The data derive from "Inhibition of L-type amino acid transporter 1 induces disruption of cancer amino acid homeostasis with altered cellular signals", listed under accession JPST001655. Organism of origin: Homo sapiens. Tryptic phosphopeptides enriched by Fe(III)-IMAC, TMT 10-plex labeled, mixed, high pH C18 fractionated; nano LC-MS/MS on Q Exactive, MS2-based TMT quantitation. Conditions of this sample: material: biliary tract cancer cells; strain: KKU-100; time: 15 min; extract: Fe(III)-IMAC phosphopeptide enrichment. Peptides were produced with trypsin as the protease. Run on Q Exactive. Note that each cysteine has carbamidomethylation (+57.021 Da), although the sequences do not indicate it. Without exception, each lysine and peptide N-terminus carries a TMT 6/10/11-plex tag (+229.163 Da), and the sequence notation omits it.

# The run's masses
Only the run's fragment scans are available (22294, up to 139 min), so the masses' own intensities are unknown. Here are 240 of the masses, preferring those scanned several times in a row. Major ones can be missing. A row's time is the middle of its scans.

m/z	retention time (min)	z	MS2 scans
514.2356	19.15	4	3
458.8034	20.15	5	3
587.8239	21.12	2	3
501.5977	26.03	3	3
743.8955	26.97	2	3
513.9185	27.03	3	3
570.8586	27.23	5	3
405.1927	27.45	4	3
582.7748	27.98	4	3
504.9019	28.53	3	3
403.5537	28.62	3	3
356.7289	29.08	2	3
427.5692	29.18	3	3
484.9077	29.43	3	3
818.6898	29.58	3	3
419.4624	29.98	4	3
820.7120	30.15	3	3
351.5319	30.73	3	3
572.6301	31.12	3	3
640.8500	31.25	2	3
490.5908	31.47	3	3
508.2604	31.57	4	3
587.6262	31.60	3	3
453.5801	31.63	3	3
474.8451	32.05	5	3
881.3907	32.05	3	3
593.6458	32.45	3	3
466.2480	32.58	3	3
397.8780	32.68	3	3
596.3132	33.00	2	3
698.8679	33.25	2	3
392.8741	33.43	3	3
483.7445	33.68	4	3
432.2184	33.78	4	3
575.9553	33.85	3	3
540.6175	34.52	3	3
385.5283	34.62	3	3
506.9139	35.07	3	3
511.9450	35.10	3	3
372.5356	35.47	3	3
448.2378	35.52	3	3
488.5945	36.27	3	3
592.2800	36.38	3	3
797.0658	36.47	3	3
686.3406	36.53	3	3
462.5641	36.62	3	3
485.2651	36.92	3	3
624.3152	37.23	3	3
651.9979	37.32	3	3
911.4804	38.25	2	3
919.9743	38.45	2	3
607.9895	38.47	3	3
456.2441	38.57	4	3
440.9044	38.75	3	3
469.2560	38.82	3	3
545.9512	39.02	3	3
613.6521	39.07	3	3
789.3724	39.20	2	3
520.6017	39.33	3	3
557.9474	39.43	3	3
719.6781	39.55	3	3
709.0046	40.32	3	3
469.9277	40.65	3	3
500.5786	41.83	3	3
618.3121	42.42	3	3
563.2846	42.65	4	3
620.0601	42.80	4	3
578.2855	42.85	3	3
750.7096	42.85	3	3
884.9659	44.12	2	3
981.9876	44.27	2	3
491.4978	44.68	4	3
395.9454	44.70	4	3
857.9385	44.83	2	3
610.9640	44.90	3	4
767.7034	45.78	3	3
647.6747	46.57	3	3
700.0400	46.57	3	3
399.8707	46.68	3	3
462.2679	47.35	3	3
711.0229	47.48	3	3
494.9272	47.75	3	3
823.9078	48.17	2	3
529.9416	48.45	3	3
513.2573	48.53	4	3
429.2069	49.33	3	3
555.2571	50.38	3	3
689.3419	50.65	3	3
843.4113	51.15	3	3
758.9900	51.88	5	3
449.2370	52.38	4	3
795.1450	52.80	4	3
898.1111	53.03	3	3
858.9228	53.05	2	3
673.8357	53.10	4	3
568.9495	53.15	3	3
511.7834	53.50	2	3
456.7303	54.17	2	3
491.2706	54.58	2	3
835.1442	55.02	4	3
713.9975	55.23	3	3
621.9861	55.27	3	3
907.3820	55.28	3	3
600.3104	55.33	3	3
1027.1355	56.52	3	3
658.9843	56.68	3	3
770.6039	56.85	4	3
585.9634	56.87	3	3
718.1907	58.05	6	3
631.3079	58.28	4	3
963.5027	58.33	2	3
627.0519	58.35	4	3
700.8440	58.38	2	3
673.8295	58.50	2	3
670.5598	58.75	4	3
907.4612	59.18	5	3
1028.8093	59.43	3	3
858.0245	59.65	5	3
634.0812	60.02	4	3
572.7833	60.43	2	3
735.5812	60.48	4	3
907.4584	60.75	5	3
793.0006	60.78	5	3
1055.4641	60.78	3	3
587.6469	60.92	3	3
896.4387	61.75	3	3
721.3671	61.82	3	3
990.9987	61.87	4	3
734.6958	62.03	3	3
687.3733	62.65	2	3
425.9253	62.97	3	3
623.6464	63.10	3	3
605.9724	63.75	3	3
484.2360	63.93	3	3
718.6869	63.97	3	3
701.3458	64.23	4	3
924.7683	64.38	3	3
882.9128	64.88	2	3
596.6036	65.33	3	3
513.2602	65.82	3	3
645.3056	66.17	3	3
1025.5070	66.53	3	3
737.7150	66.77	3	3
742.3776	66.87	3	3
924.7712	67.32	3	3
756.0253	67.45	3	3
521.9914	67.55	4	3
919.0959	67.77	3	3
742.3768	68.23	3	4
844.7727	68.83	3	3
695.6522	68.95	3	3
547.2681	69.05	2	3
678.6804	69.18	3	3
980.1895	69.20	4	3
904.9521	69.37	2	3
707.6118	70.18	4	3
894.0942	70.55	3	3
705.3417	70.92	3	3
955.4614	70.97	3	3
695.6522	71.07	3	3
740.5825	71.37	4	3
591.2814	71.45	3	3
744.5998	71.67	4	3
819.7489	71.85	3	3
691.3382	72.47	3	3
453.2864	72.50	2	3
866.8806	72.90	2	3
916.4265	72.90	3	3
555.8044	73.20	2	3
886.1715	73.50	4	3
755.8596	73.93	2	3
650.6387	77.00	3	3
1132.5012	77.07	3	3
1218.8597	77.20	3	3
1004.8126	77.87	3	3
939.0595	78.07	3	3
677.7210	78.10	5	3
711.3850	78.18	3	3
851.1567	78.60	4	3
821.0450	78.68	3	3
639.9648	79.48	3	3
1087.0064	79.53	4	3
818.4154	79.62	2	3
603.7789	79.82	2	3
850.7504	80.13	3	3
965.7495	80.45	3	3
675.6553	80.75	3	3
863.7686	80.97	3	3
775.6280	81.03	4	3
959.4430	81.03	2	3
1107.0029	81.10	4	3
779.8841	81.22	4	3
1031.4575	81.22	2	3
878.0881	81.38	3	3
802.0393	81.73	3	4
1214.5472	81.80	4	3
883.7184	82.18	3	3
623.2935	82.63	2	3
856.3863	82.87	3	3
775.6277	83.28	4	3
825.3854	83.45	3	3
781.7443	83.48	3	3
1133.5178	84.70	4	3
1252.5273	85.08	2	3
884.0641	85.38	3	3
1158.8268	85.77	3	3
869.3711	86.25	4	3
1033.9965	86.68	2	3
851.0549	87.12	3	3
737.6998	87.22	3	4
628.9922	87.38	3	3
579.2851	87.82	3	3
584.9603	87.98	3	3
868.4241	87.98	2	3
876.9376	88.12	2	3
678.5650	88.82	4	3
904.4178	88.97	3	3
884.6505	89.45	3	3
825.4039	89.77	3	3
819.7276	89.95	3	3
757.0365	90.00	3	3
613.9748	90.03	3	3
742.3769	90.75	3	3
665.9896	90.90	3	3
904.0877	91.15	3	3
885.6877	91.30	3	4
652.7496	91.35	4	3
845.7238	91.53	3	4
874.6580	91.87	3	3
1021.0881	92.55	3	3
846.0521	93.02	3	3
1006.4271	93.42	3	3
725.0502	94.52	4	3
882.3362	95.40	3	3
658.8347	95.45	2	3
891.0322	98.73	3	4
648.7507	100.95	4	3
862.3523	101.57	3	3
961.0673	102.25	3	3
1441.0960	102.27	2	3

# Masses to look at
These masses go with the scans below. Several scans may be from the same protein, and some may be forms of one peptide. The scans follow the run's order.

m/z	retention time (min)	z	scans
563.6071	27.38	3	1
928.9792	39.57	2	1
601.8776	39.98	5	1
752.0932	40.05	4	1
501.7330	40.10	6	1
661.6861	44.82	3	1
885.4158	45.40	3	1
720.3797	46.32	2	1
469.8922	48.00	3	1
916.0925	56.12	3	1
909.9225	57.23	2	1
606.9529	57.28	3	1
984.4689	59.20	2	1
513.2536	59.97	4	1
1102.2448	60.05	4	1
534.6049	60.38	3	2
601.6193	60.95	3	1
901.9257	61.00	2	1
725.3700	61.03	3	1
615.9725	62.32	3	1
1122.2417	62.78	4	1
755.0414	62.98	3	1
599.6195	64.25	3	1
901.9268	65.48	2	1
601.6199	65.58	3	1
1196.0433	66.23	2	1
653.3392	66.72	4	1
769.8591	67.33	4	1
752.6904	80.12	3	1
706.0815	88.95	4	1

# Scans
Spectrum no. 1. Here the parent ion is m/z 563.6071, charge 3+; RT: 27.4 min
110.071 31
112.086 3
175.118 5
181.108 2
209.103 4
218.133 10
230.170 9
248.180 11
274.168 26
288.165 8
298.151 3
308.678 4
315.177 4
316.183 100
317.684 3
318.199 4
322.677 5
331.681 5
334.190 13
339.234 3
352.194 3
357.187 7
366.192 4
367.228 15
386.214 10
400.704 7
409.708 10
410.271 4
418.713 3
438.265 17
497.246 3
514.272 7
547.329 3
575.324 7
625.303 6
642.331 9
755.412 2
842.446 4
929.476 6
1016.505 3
Best hit: HAHSSSLQQAAS(ph)R (0.99)
Matched peaks: 175.118 -> y1, 367.228 -> b1, 438.265 -> b2, 575.324 -> b3, 288.165 -> b3 2+, 331.681 -> b4 2+, 418.713 -> b6 2+, 315.177 -> y3-H3PO4, 386.214 -> y4-H3PO4, 514.272 -> y5-H3PO4, 642.331 -> y6-H3PO4, 755.412 -> y7-H3PO4, 842.446 -> y8-H3PO4, 929.476 -> y9-H3PO4, 1016.505 -> y10-H3PO4, 322.677 -> b4-H2O 2+, 366.192 -> b5-H2O 2+, 409.708 -> b6-H2O 2+, 339.234 -> a1, 410.271 -> a2, 547.329 -> a3, 181.108 -> int AH-CO, 209.103 -> int AH, 110.071 -> Imm-H, 112.086 -> Imm-R-NH3, 230.170 -> intact tag

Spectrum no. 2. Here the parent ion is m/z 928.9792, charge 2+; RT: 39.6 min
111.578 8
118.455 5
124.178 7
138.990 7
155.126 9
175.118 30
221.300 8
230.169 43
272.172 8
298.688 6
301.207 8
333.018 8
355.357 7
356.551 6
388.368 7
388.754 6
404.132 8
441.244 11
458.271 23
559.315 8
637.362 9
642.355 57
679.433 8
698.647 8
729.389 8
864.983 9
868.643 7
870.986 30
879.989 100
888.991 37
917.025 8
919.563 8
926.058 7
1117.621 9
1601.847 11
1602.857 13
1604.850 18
Best hit: ASSSKES(ph)PSPSVR (0.50); ASS(ph)SKESPSPSVR (0.15); AS(ph)SSKESPSPSVR (0.10); ASSS(ph)KESPSPSVR (0.10)
The peaks do not settle the modification site.
Matched peaks (top candidate): 175.118 -> y1, 458.271 -> y4, 642.355 -> y6, 301.207 -> b1, 919.563 -> b5, 441.244 -> y4-NH3, 1117.621 -> b7-H3PO4, 559.315 -> b7-H3PO4 2+, 879.989 -> precursor-H3PO4 2+, 230.169 -> intact tag

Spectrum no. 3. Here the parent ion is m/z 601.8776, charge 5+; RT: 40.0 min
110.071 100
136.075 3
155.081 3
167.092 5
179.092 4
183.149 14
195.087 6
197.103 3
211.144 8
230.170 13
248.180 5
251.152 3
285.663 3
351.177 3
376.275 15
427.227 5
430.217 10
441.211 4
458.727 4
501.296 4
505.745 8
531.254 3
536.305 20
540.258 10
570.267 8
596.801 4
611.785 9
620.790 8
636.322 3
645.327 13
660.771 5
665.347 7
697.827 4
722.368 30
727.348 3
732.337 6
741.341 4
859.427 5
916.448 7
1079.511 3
Best hit: RDS(ph)SSHEETPGSHPLYGHGECK (0.65); RDSSS(ph)HEETPGSHPLYGHGECK (0.15); RDSS(ph)SHEETPGSHPLYGHGECK (0.15)
The peaks do not settle the modification site.
Matched peaks (top candidate): 376.275 -> y1, 536.305 -> y2, 665.347 -> y3, 722.368 -> y4, 859.427 -> y5, 430.217 -> y5 2+, 916.448 -> y6, 458.727 -> y6 2+, 1079.511 -> y7, 540.258 -> y7 2+, 596.801 -> y8 2+, 645.327 -> y9 2+, 501.296 -> b2, 251.152 -> b2 2+, 531.254 -> y7-H2O 2+, 636.322 -> y9-H2O 2+, 285.663 -> b3-H3PO4 2+, 505.745 -> b7-H3PO4 2+, 570.267 -> b8-H3PO4 2+, 620.790 -> b9-H3PO4 2+, 660.771 -> b9-H2O 2+, 697.827 -> b11-H3PO4 2+, 741.341 -> b12-H3PO4 2+, 155.081 -> int PG, 167.092 -> int GH-CO, 183.149 -> int PL-CO, 195.087 -> int GH, 211.144 -> int PL, 110.071 -> Imm-H, 136.075 -> Imm-Y, 230.170 -> intact tag

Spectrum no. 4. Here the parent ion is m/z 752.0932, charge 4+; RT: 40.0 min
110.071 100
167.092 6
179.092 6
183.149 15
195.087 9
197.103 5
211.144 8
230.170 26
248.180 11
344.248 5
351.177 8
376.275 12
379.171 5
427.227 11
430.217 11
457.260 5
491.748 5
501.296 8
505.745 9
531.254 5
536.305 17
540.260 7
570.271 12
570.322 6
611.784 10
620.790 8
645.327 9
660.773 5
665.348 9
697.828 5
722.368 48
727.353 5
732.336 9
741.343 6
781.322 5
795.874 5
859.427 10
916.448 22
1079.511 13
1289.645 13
Best hit: RDS(ph)SSHEETPGSHPLYGHGECK (0.35); RDSSS(ph)HEETPGSHPLYGHGECK (0.35); RDSS(ph)SHEETPGSHPLYGHGECK (0.25)
The peaks do not settle the modification site.
Matched peaks (top candidate): 376.275 -> y1, 536.305 -> y2, 665.348 -> y3, 722.368 -> y4, 859.427 -> y5, 430.217 -> y5 2+, 916.448 -> y6, 1079.511 -> y7, 540.260 -> y7 2+, 1289.645 -> y9, 645.327 -> y9 2+, 501.296 -> b2, 531.254 -> y7-H2O 2+, 570.322 -> b3-H3PO4, 505.745 -> b7-H3PO4 2+, 570.271 -> b8-H3PO4 2+, 620.790 -> b9-H3PO4 2+, 660.773 -> b9-H2O 2+, 697.828 -> b11-H3PO4 2+, 741.343 -> b12-H3PO4 2+, 781.322 -> b12-H2O 2+, 167.092 -> int GH-CO, 183.149 -> int PL-CO, 195.087 -> int GH, 211.144 -> int PL, 379.171 -> int PGSH, 110.071 -> Imm-H, 230.170 -> intact tag

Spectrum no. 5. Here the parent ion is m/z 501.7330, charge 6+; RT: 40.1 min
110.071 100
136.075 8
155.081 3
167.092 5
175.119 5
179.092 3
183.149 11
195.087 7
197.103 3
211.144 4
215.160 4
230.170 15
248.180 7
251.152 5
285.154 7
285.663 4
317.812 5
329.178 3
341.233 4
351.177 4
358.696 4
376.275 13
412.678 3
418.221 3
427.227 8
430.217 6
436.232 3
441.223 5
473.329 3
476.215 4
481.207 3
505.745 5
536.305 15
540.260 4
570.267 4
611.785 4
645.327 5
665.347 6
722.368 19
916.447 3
Best hit: RDS(ph)SSHEETPGSHPLYGHGECK (0.75); RDSS(ph)SHEETPGSHPLYGHGECK (0.20)
The peaks do not settle the modification site.
Matched peaks (top candidate): 376.275 -> y1, 536.305 -> y2, 665.347 -> y3, 722.368 -> y4, 430.217 -> y5 2+, 916.447 -> y6, 540.260 -> y7 2+, 645.327 -> y9 2+, 251.152 -> b2 2+, 285.663 -> b3-H3PO4 2+, 329.178 -> b4-H3PO4 2+, 412.678 -> b5-H2O 2+, 441.223 -> b6-H3PO4 2+, 481.207 -> b6-H2O 2+, 505.745 -> b7-H3PO4 2+, 570.267 -> b8-H3PO4 2+, 155.081 -> int PG, 167.092 -> int GH-CO, 183.149 -> int PL-CO, 195.087 -> int GH, 211.144 -> int PL, 110.071 -> Imm-H, 136.075 -> Imm-Y, 230.170 -> intact tag

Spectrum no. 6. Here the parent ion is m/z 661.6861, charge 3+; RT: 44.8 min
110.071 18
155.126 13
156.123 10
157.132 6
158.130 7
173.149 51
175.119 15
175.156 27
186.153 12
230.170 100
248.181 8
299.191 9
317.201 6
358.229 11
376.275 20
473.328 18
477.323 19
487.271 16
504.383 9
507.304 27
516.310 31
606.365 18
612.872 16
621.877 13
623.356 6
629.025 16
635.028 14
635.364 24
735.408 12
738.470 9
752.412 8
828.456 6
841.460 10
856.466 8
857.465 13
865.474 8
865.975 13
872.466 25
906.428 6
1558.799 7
Best hit: S(ph)LKEDHEETK (0.99)
Matched peaks: 376.275 -> y1, 477.323 -> y2, 606.365 -> y3, 735.408 -> y4, 872.466 -> y5, 507.304 -> b5-H3PO4 2+, 629.025 -> precursor-H3PO4 3+, 110.071 -> Imm-H, 230.170 -> intact tag

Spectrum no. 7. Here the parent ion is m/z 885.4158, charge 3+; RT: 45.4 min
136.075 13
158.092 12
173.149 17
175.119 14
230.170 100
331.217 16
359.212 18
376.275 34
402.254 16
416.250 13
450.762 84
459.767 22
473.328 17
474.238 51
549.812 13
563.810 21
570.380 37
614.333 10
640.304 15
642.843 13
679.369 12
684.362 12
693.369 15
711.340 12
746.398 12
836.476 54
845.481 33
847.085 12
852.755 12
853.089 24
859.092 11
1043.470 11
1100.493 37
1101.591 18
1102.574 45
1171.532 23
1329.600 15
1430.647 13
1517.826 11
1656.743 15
Best hit: EDKS(ph)PETGTAGGSSTASYSAGR (0.99)
Matched peaks: 175.119 -> y1, 640.304 -> y6, 711.340 -> y7, 1043.470 -> y11, 1100.493 -> y12, 1171.532 -> y13, 1329.600 -> y15, 1430.647 -> y16, 1656.743 -> y18, 359.212 -> b1, 474.238 -> b2, 416.250 -> b3 2+, 158.092 -> y1-NH3, 450.762 -> b4-H3PO4 2+, 563.810 -> b6-H3PO4 2+, 614.333 -> b7-H3PO4 2+, 642.843 -> b8-H3PO4 2+, 693.369 -> b9-H3PO4 2+, 331.217 -> a1, 852.755 -> precursor-H3PO4 3+, 136.075 -> Imm-Y, 230.170 -> intact tag, 853.089 -> precursor-H3PO4 3+ isotope

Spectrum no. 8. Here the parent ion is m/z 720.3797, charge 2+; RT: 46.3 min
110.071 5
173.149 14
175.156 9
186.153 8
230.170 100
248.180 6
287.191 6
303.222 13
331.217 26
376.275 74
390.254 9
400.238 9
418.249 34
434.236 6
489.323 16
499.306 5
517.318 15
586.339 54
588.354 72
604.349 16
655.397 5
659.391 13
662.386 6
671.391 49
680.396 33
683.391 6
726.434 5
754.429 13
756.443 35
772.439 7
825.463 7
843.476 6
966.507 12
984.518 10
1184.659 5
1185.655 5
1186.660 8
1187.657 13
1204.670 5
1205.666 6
Best hit: TSVS(ph)PAPDK (0.99)
Matched peaks: 376.275 -> y1, 588.354 -> y3, 659.391 -> y4, 756.443 -> y5, 331.217 -> b1, 418.249 -> b2, 517.318 -> b3, 825.463 -> y6-H3PO4, 400.238 -> b2-H2O, 499.306 -> b3-H2O, 586.339 -> b4-H3PO4, 683.391 -> b5-H3PO4, 754.429 -> b6-H3PO4, 966.507 -> b8-H3PO4, 303.222 -> a1, 390.254 -> a2, 489.323 -> a3, 671.391 -> precursor-H3PO4 2+, 230.170 -> intact tag

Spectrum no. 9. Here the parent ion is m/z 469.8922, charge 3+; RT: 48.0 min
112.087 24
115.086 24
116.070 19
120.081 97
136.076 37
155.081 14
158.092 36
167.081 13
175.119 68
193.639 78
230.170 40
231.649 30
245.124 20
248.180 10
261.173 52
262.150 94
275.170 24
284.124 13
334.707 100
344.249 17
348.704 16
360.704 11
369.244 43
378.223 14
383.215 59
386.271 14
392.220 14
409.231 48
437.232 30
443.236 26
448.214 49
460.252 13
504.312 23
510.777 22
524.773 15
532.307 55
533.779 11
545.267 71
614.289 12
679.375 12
Best hit: RYFS(ph)PGESR (0.99)
Matched peaks: 175.119 -> y1, 262.150 -> y2, 448.214 -> y4, 545.267 -> y5, 386.271 -> b1, 193.639 -> b1 2+, 275.170 -> b2 2+, 348.704 -> b3 2+, 158.092 -> y1-NH3, 245.124 -> y2-NH3, 614.289 -> y6-H3PO4, 532.307 -> b2-NH3, 679.375 -> b3-NH3, 383.215 -> b4-H3PO4 2+, 460.252 -> b6-H3PO4 2+, 524.773 -> b7-H3PO4 2+, 437.232 -> precursor-H3PO4 3+, 155.081 -> int PG, 284.124 -> int PGE, 112.087 -> Imm-R-NH3, 120.081 -> Imm-F, 136.076 -> Imm-Y, 230.170 -> intact tag

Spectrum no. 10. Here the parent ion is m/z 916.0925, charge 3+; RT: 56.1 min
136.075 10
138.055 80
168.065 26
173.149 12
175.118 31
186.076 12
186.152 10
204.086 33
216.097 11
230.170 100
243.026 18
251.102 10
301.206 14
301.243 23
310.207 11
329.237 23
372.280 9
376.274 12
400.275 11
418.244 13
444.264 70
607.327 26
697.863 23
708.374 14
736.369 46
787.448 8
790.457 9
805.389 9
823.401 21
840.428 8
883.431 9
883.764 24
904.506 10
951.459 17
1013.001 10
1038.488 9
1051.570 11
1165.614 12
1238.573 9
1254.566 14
Best hit: VDYESQSTDTQNFS(ph)SESKR (0.50); VDYESQSTDTQNFSS(ph)ESKR (0.30); VDYESQSTDTQNFSSES(ph)KR (0.15)
The peaks do not settle the modification site.
Matched peaks (top candidate): 175.118 -> y1, 310.207 -> y3 2+, 418.244 -> y5 2+, 329.237 -> b1, 444.264 -> b2, 607.327 -> b3, 736.369 -> b4, 823.401 -> b5, 951.459 -> b6, 1038.488 -> b7, 1254.566 -> b9, 904.506 -> y6-H3PO4, 1051.570 -> y7-H3PO4, 1165.614 -> y8-H3PO4, 697.863 -> y10-H3PO4 2+, 805.389 -> b5-H2O, 301.243 -> a1, 708.374 -> a4, 883.431 -> precursor-H3PO4 3+, 216.097 -> int SQ, 136.075 -> Imm-Y, 230.170 -> intact tag, 883.764 -> precursor-H3PO4 3+ isotope

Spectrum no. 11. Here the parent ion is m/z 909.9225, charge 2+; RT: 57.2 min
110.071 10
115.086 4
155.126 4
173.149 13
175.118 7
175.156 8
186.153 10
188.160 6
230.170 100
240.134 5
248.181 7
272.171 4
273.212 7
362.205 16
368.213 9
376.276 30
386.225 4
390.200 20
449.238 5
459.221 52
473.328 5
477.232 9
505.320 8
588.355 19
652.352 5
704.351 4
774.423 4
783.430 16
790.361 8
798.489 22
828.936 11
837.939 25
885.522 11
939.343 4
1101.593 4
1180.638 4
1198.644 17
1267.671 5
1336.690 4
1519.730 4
Best hit: CSPSES(ph)PLM(ox)EK (0.90); CSPS(ph)ESPLM(ox)EK (0.05)
The peaks do not settle the modification site.
Matched peaks (top candidate): 376.276 -> y1, 505.320 -> y2, 652.352 -> y3, 390.200 -> b1, 477.232 -> b2, 790.361 -> b5, 588.355 -> y3-CH4SO, 798.489 -> y5-CH4SO, 459.221 -> b2-H2O, 939.343 -> b6-H2O, 362.205 -> a1, 449.238 -> a2, 230.170 -> intact tag

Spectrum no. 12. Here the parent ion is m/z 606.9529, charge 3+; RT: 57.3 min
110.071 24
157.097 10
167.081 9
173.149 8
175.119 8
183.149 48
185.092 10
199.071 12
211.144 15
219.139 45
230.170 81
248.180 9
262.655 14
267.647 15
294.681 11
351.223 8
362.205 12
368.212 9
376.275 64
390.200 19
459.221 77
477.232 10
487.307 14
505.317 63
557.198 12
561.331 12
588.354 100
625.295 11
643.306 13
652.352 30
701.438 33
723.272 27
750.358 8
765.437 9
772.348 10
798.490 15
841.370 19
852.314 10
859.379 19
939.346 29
The same neutral mass as scan 11, at another charge and at about the same time. A modification may sit on another residue here, which would move the fragments between the two sites. Shared peaks include that scan's b1, y1, y2 and y3.
Best hit: CS(ph)PSESPLM(ox)EK (0.98)
Matched peaks: 376.275 -> y1, 505.317 -> y2, 652.352 -> y3, 765.437 -> y4, 390.200 -> b1, 557.198 -> b2, 487.307 -> y2-H2O, 588.354 -> y3-CH4SO, 701.438 -> y4-CH4SO, 798.490 -> y5-CH4SO, 459.221 -> b2-H3PO4, 643.306 -> b4-H3PO4, 723.272 -> b4-H2O, 772.348 -> b5-H3PO4, 852.314 -> b5-H2O, 859.379 -> b6-H3PO4, 939.346 -> b6-H2O, 362.205 -> a1, 157.097 -> int PS-CO, 167.081 -> int PS-H2O, 183.149 -> int PL-CO, 185.092 -> int PS, 211.144 -> int PL, 230.170 -> intact tag

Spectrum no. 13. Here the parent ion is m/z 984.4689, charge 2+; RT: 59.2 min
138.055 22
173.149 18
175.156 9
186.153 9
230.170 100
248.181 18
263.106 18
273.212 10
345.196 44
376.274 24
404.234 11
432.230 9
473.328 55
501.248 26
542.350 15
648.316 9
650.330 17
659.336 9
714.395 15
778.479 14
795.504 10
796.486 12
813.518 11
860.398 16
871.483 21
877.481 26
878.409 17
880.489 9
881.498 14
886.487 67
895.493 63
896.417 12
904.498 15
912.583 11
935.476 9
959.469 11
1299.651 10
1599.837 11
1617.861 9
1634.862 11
Best hit: DSS(ph)FT(ph)EVPRSPK (0.75); DSS(ph)FTEVPRS(ph)PK (0.15)
The peaks do not settle the modification site.
Matched peaks (top candidate): 376.274 -> y1, 473.328 -> y2, 813.518 -> y5, 912.583 -> y6, 345.196 -> b1, 432.230 -> b2, 542.350 -> y3-H2O, 795.504 -> y5-H2O, 796.486 -> y5-NH3, 501.248 -> b3-H3PO4, 648.316 -> b4-H3PO4, 404.234 -> a2, 935.476 -> precursor-H3PO4 2+, 230.170 -> intact tag

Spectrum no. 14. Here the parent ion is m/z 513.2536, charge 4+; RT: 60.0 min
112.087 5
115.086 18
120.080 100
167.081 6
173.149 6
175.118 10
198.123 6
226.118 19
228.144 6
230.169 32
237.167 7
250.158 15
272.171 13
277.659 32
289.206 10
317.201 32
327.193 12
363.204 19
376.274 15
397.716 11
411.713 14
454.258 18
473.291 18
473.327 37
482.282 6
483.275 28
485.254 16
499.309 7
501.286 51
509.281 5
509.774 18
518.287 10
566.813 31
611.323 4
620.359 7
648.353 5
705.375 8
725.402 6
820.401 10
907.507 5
Best hit: SPSFGDPQLS(ph)PEARPR (0.99)
Matched peaks: 175.118 -> y1, 272.171 -> y2, 499.309 -> y4, 250.158 -> y4 2+, 725.402 -> y6, 363.204 -> y6 2+, 317.201 -> b1, 501.286 -> b3, 648.353 -> b4, 705.375 -> b5, 820.401 -> b6, 482.282 -> y4-NH3, 611.323 -> y5-NH3, 397.716 -> y7-H3PO4 2+, 907.507 -> y8-H3PO4, 454.258 -> y8-H3PO4 2+, 518.287 -> y9-H3PO4 2+, 566.813 -> y10-H3PO4 2+, 483.275 -> b3-H2O, 289.206 -> a1, 473.291 -> a3, 620.359 -> a4, 198.123 -> int PQ-CO, 226.118 -> int PQ, 228.144 -> int AR, 112.087 -> Imm-R-NH3, 120.080 -> Imm-F, 230.169 -> intact tag

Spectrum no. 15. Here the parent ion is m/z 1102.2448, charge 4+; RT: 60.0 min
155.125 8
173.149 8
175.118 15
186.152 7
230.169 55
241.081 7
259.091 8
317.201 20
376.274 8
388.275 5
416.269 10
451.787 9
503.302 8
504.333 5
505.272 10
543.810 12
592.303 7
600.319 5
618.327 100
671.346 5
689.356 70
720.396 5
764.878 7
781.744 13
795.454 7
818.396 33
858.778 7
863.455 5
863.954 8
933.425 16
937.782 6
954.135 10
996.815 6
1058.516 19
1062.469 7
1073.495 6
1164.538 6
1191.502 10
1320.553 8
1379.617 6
Best hit: SVSDPVEDKKEQES(ph)DEEEEEEEEDEPSGATTR (0.90)
Matched peaks: 175.118 -> y1, 505.272 -> y5, 592.303 -> y6, 689.356 -> y7, 818.396 -> y8, 933.425 -> y9, 1062.469 -> y10, 1191.502 -> y11, 1320.553 -> y12, 317.201 -> b1, 416.269 -> b2, 503.302 -> b3, 618.327 -> b4, 1058.516 -> b8, 720.396 -> b13 3+, 671.346 -> y7-H2O, 600.319 -> b4-H2O, 388.275 -> a2, 241.081 -> int EE-H2O, 259.091 -> int EE, 230.169 -> intact tag

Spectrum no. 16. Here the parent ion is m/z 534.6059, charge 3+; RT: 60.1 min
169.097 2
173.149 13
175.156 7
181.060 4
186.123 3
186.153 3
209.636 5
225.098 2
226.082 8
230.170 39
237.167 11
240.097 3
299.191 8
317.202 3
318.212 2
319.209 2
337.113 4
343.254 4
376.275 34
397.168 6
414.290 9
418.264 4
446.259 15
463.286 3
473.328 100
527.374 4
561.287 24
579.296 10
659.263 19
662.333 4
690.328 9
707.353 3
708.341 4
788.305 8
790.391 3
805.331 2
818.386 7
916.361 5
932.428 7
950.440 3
Best hit: S(ph)FDEQNVPK (0.99)
Matched peaks: 376.275 -> y1, 473.328 -> y2, 237.167 -> y2 2+, 397.168 -> b1, 659.263 -> b3, 788.305 -> b4, 916.361 -> b5, 446.259 -> b2-H3PO4, 561.287 -> b3-H3PO4, 690.328 -> b4-H3PO4, 818.386 -> b5-H3PO4, 932.428 -> b6-H3PO4, 230.170 -> intact tag

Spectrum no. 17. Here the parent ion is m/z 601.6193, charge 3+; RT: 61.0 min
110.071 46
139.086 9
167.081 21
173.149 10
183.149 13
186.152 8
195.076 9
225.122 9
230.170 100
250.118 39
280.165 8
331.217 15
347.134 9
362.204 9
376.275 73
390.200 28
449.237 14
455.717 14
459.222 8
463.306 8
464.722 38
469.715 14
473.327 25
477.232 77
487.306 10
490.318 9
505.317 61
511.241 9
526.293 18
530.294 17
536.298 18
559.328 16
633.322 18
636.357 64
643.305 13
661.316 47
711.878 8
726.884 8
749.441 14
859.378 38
Compared with scan 11, this peptide measures about 15.99 Da lighter. Shared peaks include scan 11's b1, b2, y1 and y2. Shifted by that mass: that scan's y3 to 636.357.
Best hit: CSPSES(ph)PLMEK (0.98)
Matched peaks: 376.275 -> y1, 505.317 -> y2, 636.357 -> y3, 749.441 -> y4, 390.200 -> b1, 477.232 -> b2, 661.316 -> b4, 487.306 -> y2-H2O, 459.222 -> b2-H2O, 643.305 -> b4-H2O, 859.378 -> b6-H3PO4, 362.204 -> a1, 449.237 -> a2, 633.322 -> a4, 230.170 -> intact tag

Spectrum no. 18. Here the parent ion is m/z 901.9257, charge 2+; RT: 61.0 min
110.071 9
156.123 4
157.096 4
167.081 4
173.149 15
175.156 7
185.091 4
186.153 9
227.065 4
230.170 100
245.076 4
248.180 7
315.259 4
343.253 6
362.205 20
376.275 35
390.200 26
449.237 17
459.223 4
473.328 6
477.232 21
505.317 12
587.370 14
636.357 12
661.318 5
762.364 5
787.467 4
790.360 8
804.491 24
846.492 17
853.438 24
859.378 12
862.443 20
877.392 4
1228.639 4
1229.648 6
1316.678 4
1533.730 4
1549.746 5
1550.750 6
Same neutral mass as scan 17, in a different charge state and at about the same time. Recurring here: that scan's b1, b2, b4, y1, y2 and y3.
Best hit: CSPSES(ph)PLMEK (0.99)
Matched peaks: 376.275 -> y1, 505.317 -> y2, 636.357 -> y3, 846.492 -> y5, 390.200 -> b1, 477.232 -> b2, 661.318 -> b4, 790.360 -> b5, 1228.639 -> y9-H3PO4, 459.223 -> b2-H2O, 859.378 -> b6-H3PO4, 362.205 -> a1, 449.237 -> a2, 762.364 -> a5, 230.170 -> intact tag, 1229.648 -> y9-H3PO4 isotope

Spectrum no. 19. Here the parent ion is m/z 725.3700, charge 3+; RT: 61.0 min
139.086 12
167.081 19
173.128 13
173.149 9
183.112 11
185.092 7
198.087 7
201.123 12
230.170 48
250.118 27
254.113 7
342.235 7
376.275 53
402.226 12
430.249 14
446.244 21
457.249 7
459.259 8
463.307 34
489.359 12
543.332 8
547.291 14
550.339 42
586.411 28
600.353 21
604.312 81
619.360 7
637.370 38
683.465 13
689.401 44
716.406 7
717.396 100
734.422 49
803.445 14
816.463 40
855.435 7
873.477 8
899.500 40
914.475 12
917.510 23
Best hit: TDTGIVTVEQS(ph)PSSSK (0.99)
Matched peaks: 376.275 -> y1, 463.307 -> y2, 550.339 -> y3, 637.370 -> y4, 734.422 -> y5, 446.244 -> b2, 547.291 -> b3, 604.312 -> b4, 717.396 -> b5, 816.463 -> b6, 917.510 -> b7, 619.360 -> y4-H2O, 716.406 -> y5-H2O, 803.445 -> y6-H3PO4, 402.226 -> y6-H3PO4 2+, 899.500 -> b7-H2O, 689.401 -> a5, 167.081 -> int PS-H2O, 173.128 -> int VT-CO, 183.112 -> int VT-H2O, 185.092 -> int PS, 201.123 -> int VT, 230.170 -> intact tag

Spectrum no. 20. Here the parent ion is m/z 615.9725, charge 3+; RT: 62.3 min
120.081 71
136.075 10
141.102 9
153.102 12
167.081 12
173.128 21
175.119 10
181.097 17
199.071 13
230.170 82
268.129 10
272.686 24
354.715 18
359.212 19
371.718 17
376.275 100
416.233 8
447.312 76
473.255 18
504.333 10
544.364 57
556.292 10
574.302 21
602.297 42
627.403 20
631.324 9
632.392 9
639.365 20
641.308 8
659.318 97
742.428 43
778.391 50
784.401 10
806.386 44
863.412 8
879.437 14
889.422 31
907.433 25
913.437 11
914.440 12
Best hit: EGGEGFTVDT(ph)PAK (0.99)
Matched peaks: 376.275 -> y1, 447.312 -> y2, 544.364 -> y3, 272.686 -> y3 2+, 359.212 -> b1, 416.233 -> b2, 473.255 -> b3, 602.297 -> b4, 659.318 -> b5, 806.386 -> b6, 907.433 -> b7, 627.403 -> y4-H3PO4, 742.428 -> y5-H3PO4, 371.718 -> y5-H3PO4 2+, 641.308 -> b5-H2O, 889.422 -> b7-H2O, 574.302 -> a4, 631.324 -> a5, 778.391 -> a6, 879.437 -> a7, 120.081 -> Imm-F, 230.170 -> intact tag

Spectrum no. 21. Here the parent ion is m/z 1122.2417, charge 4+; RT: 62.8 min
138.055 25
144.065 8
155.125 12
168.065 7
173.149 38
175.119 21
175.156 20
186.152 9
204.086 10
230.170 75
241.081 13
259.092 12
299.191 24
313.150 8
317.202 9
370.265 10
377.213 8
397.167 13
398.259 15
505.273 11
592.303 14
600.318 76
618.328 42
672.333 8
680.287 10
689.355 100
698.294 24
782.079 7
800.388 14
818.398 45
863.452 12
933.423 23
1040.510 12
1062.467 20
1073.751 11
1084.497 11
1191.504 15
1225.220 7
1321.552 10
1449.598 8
Against scan 15, the neutral mass is about 79.99 Da heavier. Shared peaks include that scan's y1, y5, y6, y7, y8, y9, y10 and y11.
Best hit: S(ph)VSDPVEDKKEQES(ph)DEEEEEEEEDEPSGATTR (0.80); SVS(ph)DPVEDKKEQES(ph)DEEEEEEEEDEPSGATTR (0.10)
The peaks do not settle the modification site.
Matched peaks (top candidate): 175.119 -> y1, 377.213 -> y3, 505.273 -> y5, 592.303 -> y6, 689.355 -> y7, 818.398 -> y8, 933.423 -> y9, 1062.467 -> y10, 1191.504 -> y11, 1449.598 -> y13, 397.167 -> b1, 698.294 -> b4, 672.333 -> y7-NH3, 800.388 -> y8-H2O, 398.259 -> b2-H3PO4, 600.318 -> b4-H3PO4, 680.287 -> b4-H2O, 1040.510 -> b8-H3PO4, 241.081 -> int EE-H2O, 259.092 -> int EE, 313.150 -> int PSGA, 230.170 -> intact tag

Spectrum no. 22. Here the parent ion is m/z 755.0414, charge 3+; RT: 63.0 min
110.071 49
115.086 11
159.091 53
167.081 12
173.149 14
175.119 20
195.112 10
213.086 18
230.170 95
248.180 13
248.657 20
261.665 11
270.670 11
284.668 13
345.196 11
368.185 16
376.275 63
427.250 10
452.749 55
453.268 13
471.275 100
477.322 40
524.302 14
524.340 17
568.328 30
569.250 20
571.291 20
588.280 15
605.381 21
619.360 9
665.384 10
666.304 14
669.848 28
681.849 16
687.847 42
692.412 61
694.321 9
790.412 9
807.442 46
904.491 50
Best hit: GTT(ph)PPPPSWEPN(deam)SQTK (0.90)
Matched peaks: 376.275 -> y1, 477.322 -> y2, 605.381 -> y3, 692.412 -> y4, 807.442 -> y5, 904.491 -> y6, 452.749 -> y6 2+, 569.250 -> b3, 666.304 -> b4, 790.412 -> y5-NH3, 471.275 -> b3-H3PO4, 568.328 -> b4-H3PO4, 665.384 -> b5-H3PO4, 195.112 -> int PP, 213.086 -> int PN(deam), 694.321 -> int PPPSWE, 159.091 -> Imm-W, 230.170 -> intact tag

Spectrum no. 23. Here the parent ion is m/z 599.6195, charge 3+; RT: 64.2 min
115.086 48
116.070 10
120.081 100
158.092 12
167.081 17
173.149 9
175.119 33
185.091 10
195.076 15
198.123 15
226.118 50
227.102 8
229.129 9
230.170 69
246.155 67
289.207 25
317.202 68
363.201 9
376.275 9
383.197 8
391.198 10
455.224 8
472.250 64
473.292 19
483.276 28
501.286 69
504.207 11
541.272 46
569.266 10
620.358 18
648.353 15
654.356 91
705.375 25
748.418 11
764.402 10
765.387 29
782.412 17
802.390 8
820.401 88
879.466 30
Against scan 14, the neutral mass is about 253.15 Da lighter. The peaks in common include that scan's b1, b3, b4, b5, b6 and y1. Moved by the same mass: scan 14's y4 to 246.155 (y2 here), y6 to 472.250 (y4 here).
Best hit: SPSFGDPQLS(ph)PEAR (0.99)
Matched peaks: 175.119 -> y1, 246.155 -> y2, 472.250 -> y4, 317.202 -> b1, 501.286 -> b3, 648.353 -> b4, 705.375 -> b5, 820.401 -> b6, 158.092 -> y1-NH3, 229.129 -> y2-NH3, 455.224 -> y4-NH3, 541.272 -> y5-H3PO4, 654.356 -> y6-H3PO4, 782.412 -> y7-H3PO4, 879.466 -> y8-H3PO4, 483.276 -> b3-H2O, 802.390 -> b6-H2O, 289.207 -> a1, 473.292 -> a3, 620.358 -> a4, 167.081 -> int PS-H2O, 185.091 -> int PS, 198.123 -> int PQ-CO, 226.118 -> int PQ, 227.102 -> int PE, 504.207 -> int PSFGD, 120.081 -> Imm-F, 230.170 -> intact tag

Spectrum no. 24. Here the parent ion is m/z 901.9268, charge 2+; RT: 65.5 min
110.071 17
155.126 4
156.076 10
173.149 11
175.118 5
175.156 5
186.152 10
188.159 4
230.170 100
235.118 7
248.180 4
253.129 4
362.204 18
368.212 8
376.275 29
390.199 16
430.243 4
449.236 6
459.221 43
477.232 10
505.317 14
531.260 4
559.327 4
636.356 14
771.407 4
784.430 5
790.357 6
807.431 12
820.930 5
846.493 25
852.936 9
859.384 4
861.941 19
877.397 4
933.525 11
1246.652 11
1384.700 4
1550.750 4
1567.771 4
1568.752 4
Same precursor as scan 18, but 4 min later. A modification may sit on another residue here, which would move the fragments between the two sites. Recurring here: scan 18's b1, y1, y2, y3 and y5.
Best hit: CS(ph)PSESPLMEK (0.75); CSPSES(ph)PLMEK (0.20); CSPS(ph)ESPLMEK (0.05)
The peaks do not settle the modification site.
Matched peaks (top candidate): 376.275 -> y1, 505.317 -> y2, 636.356 -> y3, 846.493 -> y5, 933.525 -> y6, 1246.652 -> y9, 390.199 -> b1, 459.221 -> b2-H3PO4, 859.384 -> b6-H3PO4, 362.204 -> a1, 852.936 -> precursor-H3PO4 2+, 230.170 -> intact tag

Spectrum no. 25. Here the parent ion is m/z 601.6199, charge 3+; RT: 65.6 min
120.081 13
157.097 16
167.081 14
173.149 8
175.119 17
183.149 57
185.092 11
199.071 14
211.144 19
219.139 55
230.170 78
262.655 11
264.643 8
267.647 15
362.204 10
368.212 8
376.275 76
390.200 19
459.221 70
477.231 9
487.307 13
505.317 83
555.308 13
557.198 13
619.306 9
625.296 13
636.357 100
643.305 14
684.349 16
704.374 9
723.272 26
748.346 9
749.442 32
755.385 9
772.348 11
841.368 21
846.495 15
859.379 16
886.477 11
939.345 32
Same neutral mass as scan 18, at another charge, but 5 min later. A modification may sit on another residue here, which would move the fragments between the two sites. The peaks in common include scan 18's b1, y1, y2, y3 and y5.
Best hit: CS(ph)PSESPLMEK (0.98)
Matched peaks: 376.275 -> y1, 505.317 -> y2, 636.357 -> y3, 749.442 -> y4, 846.495 -> y5, 390.200 -> b1, 557.198 -> b2, 487.307 -> y2-H2O, 459.221 -> b2-H3PO4, 643.305 -> b4-H3PO4, 723.272 -> b4-H2O, 772.348 -> b5-H3PO4, 859.379 -> b6-H3PO4, 939.345 -> b6-H2O, 362.204 -> a1, 157.097 -> int PS-CO, 167.081 -> int PS-H2O, 183.149 -> int PL-CO, 185.092 -> int PS, 211.144 -> int PL, 230.170 -> intact tag

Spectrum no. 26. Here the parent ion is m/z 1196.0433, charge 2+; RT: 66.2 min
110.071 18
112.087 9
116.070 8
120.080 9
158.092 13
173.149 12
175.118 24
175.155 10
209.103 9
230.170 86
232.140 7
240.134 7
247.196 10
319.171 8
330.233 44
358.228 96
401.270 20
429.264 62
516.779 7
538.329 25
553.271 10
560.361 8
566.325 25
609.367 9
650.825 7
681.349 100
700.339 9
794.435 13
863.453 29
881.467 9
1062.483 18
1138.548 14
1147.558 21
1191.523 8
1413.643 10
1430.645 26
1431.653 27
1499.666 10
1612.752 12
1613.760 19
Best hit: QAHDLS(ph)PAAESSSTFSFSGR (0.99)
Matched peaks: 175.118 -> y1, 232.140 -> y2, 319.171 -> y3, 553.271 -> y5, 700.339 -> y6, 1062.483 -> y10, 1191.523 -> y11, 1430.645 -> y14, 358.228 -> b1, 429.264 -> b2, 566.325 -> b3, 681.349 -> b4, 794.435 -> b5, 158.092 -> y1-NH3, 1499.666 -> y15-H3PO4, 1612.752 -> y16-H3PO4, 863.453 -> b6-H3PO4, 330.233 -> a1, 401.270 -> a2, 538.329 -> a3, 209.103 -> int AH, 240.134 -> int PAA, 110.071 -> Imm-H, 112.087 -> Imm-R-NH3, 120.080 -> Imm-F, 230.170 -> intact tag, 1431.653 -> y14 isotope, 1613.760 -> y16-H3PO4 isotope

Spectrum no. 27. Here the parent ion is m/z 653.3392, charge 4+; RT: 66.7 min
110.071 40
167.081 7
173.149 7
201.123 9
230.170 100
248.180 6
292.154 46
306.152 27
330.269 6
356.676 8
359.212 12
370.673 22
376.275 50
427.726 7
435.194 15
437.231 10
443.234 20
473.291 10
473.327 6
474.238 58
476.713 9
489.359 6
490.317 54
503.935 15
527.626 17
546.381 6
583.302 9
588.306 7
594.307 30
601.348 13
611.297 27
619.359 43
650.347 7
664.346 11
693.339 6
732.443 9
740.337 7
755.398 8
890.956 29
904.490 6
Best hit: EDHEETKLS(ph)VGDIENK (0.70); EDHEET(ph)KLSVGDIENK (0.30)
The peaks do not settle the modification site.
Matched peaks (top candidate): 376.275 -> y1, 490.317 -> y2, 619.359 -> y3, 732.443 -> y4, 904.490 -> y6, 359.212 -> b1, 474.238 -> b2, 611.297 -> b3, 306.152 -> b3 2+, 740.337 -> b4, 370.673 -> b4 2+, 435.194 -> b5 2+, 664.346 -> b7 2+, 443.234 -> b7 3+, 473.291 -> y2-NH3, 601.348 -> y3-H2O, 476.713 -> b6-H2O 2+, 755.398 -> b9-H3PO4 2+, 890.956 -> b12-H3PO4 2+, 583.302 -> a3, 110.071 -> Imm-H, 230.170 -> intact tag

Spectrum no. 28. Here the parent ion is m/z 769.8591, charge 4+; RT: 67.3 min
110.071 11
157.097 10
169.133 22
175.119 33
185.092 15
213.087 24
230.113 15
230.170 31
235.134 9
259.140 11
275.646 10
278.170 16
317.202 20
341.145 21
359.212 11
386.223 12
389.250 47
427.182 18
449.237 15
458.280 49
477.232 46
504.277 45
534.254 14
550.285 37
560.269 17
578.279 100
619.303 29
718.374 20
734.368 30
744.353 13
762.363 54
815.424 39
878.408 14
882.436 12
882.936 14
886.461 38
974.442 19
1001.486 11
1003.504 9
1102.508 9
Best hit: SCTPSPDQISHRAS(ph)LEDAPVDDLTR (0.50); SCTPSPDQIS(ph)HRASLEDAPVDDLTR (0.45)
The peaks do not settle the modification site.
Matched peaks (top candidate): 175.119 -> y1, 389.250 -> y3, 504.277 -> y4, 619.303 -> y5, 718.374 -> y6, 815.424 -> y7, 886.461 -> y8, 1001.486 -> y9, 317.202 -> b1, 477.232 -> b2, 578.279 -> b3, 762.363 -> b5, 974.442 -> b7, 1102.508 -> b8, 259.140 -> y2-NH3, 882.436 -> y16-H3PO4 2+, 560.269 -> b3-H2O, 744.353 -> b5-H2O, 449.237 -> a2, 550.285 -> a3, 734.368 -> a5, 157.097 -> int PS-CO, 185.092 -> int PS, 213.087 -> int PD, 341.145 -> int PDQ, 427.182 -> int PVDD, 110.071 -> Imm-H, 230.170 -> intact tag, 882.936 -> y16-H3PO4 2+ isotope

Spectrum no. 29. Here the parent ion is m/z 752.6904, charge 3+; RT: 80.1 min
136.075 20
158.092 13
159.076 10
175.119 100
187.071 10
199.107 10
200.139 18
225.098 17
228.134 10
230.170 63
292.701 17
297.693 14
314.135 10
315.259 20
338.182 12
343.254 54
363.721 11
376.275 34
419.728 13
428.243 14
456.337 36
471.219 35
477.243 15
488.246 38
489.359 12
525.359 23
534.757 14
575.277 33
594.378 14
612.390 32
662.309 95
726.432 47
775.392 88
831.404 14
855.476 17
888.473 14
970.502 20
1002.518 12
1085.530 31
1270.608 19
Best hit: LLS(ph)SNEDDANILSSPTDR (0.70); LLSS(ph)NEDDANILSSPTDR (0.30)
The peaks do not settle the modification site.
Matched peaks (top candidate): 175.119 -> y1, 488.246 -> y4, 575.277 -> y5, 662.309 -> y6, 775.392 -> y7, 888.473 -> y8, 1002.518 -> y9, 343.254 -> b1, 456.337 -> b2, 158.092 -> y1-NH3, 471.219 -> y4-NH3, 525.359 -> b3-H3PO4, 612.390 -> b4-H3PO4, 726.432 -> b5-H3PO4, 855.476 -> b6-H3PO4, 970.502 -> b7-H3PO4, 1085.530 -> b8-H3PO4, 1270.608 -> b10-H3PO4, 315.259 -> a1, 159.076 -> int DA-CO, 187.071 -> int DA, 199.107 -> int PT, 200.139 -> int NI-CO, 228.134 -> int NI, 314.135 -> int PTD, 230.170 -> intact tag

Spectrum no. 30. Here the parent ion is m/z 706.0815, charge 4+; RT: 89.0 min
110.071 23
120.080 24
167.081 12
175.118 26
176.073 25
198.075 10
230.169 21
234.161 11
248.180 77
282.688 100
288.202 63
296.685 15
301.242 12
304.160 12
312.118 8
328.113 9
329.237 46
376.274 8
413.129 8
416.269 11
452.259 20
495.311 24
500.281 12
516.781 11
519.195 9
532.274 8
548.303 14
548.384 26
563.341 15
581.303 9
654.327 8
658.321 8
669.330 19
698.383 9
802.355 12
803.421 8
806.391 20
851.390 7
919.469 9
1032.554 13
Best hit: VPS(ph)PLT(ph)DEEGDFILIHHEDLR (0.99)
Matched peaks: 175.118 -> y1, 288.202 -> y2, 532.274 -> y4, 669.330 -> y5, 806.391 -> y6, 919.469 -> y7, 1032.554 -> y8, 516.781 -> y8 2+, 329.237 -> b1, 803.421 -> b5, 495.311 -> b3-H3PO4, 301.242 -> a1, 519.195 -> int HHED, 110.071 -> Imm-H, 120.080 -> Imm-F, 230.169 -> intact tag

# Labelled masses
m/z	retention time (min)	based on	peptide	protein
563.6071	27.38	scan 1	HAHSSSLQQAAS(ph)R	SVIL
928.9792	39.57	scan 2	ASSSKES(ph)PSPSVR (site uncertain)	CC2D1B
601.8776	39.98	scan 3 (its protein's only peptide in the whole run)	RDS(ph)SSHEETPGSHPLYGHGECK (site uncertain)	FOXP4 (rests on one peptide)
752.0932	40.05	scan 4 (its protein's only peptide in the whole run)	RDS(ph)SSHEETPGSHPLYGHGECK (site uncertain)	FOXP4 (rests on one peptide)
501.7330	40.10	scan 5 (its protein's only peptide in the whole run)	RDS(ph)SSHEETPGSHPLYGHGECK (site uncertain)	FOXP4 (rests on one peptide)
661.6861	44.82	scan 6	S(ph)LKEDHEETK	SLC20A1
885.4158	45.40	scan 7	EDKS(ph)PETGTAGGSSTASYSAGR	BOD1L1
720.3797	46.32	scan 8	TSVS(ph)PAPDK	ZNF217
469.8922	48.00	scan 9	RYFS(ph)PGESR	SVIL
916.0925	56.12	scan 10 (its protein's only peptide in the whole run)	VDYESQSTDTQNFS(ph)SESKR (site uncertain)	IGFBP3 (rests on one peptide)
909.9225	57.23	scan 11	CSPSES(ph)PLM(ox)EK (site uncertain)	SLC20A1
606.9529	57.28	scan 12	CS(ph)PSESPLM(ox)EK	SLC20A1
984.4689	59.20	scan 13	DSS(ph)FT(ph)EVPRSPK (site uncertain)	SVIL
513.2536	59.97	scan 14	SPSFGDPQLS(ph)PEARPR	a variant or close relative of SVIL
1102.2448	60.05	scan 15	SVSDPVEDKKEQES(ph)DEEEEEEEEDEPSGATTR	BOD1L1
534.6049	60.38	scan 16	S(ph)FDEQNVPK	SVIL
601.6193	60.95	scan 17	CSPSES(ph)PLMEK	SLC20A1
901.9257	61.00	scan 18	CSPSES(ph)PLMEK	SLC20A1
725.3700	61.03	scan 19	TDTGIVTVEQS(ph)PSSSK	BOD1L1
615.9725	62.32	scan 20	EGGEGFTVDT(ph)PAK	BOD1L1
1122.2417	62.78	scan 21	S(ph)VSDPVEDKKEQES(ph)DEEEEEEEEDEPSGATTR (site uncertain)	BOD1L1
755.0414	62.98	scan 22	GTT(ph)PPPPSWEPN(deam)SQTK	LATS1
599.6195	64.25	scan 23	SPSFGDPQLS(ph)PEAR	SVIL
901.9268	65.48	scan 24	CS(ph)PSESPLMEK (site uncertain)	SLC20A1
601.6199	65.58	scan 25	CS(ph)PSESPLMEK	SLC20A1
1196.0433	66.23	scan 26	QAHDLS(ph)PAAESSSTFSFSGR	SVIL
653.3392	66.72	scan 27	EDHEETKLS(ph)VGDIENK (site uncertain)	SLC20A1
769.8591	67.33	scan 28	SCTPSPDQISHRAS(ph)LEDAPVDDLTR (site uncertain)	ZC3HAV1
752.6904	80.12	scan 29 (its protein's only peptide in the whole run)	LLS(ph)SNEDDANILSSPTDR (site uncertain)	MED24 (rests on one peptide)
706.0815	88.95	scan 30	VPS(ph)PLT(ph)DEEGDFILIHHEDLR	CC2D1B

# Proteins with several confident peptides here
- Scans 1, 9, 13, 14, 16, 23 and 26: 7 peptides of Supervillin (SVIL, O95425) or of its close relatives.
- Scans 2 and 30: 2 peptides of Coiled-coil and C2 domain-containing protein 1B (CC2D1B, Q5T0F9). These scans cover residues 522-534 and 591-611 of its 858 residues.
- Scans 6, 11, 12, 17, 18, 24, 25 and 27: 3 peptides of Sodium-dependent phosphate transporter 1 (SLC20A1, Q8WUM9). These scans cover residues 264-274 and 277-295 of its 679 residues.
- Scans 7, 15, 19, 20 and 21: 4 peptides of Biorientation of chromosomes in cell division protein 1-like 1 (BOD1L1, Q8NFC6). These scans cover residues 1345-1357, 2472-2493, 2895-2910 and 2973-3004 of its 3051 residues.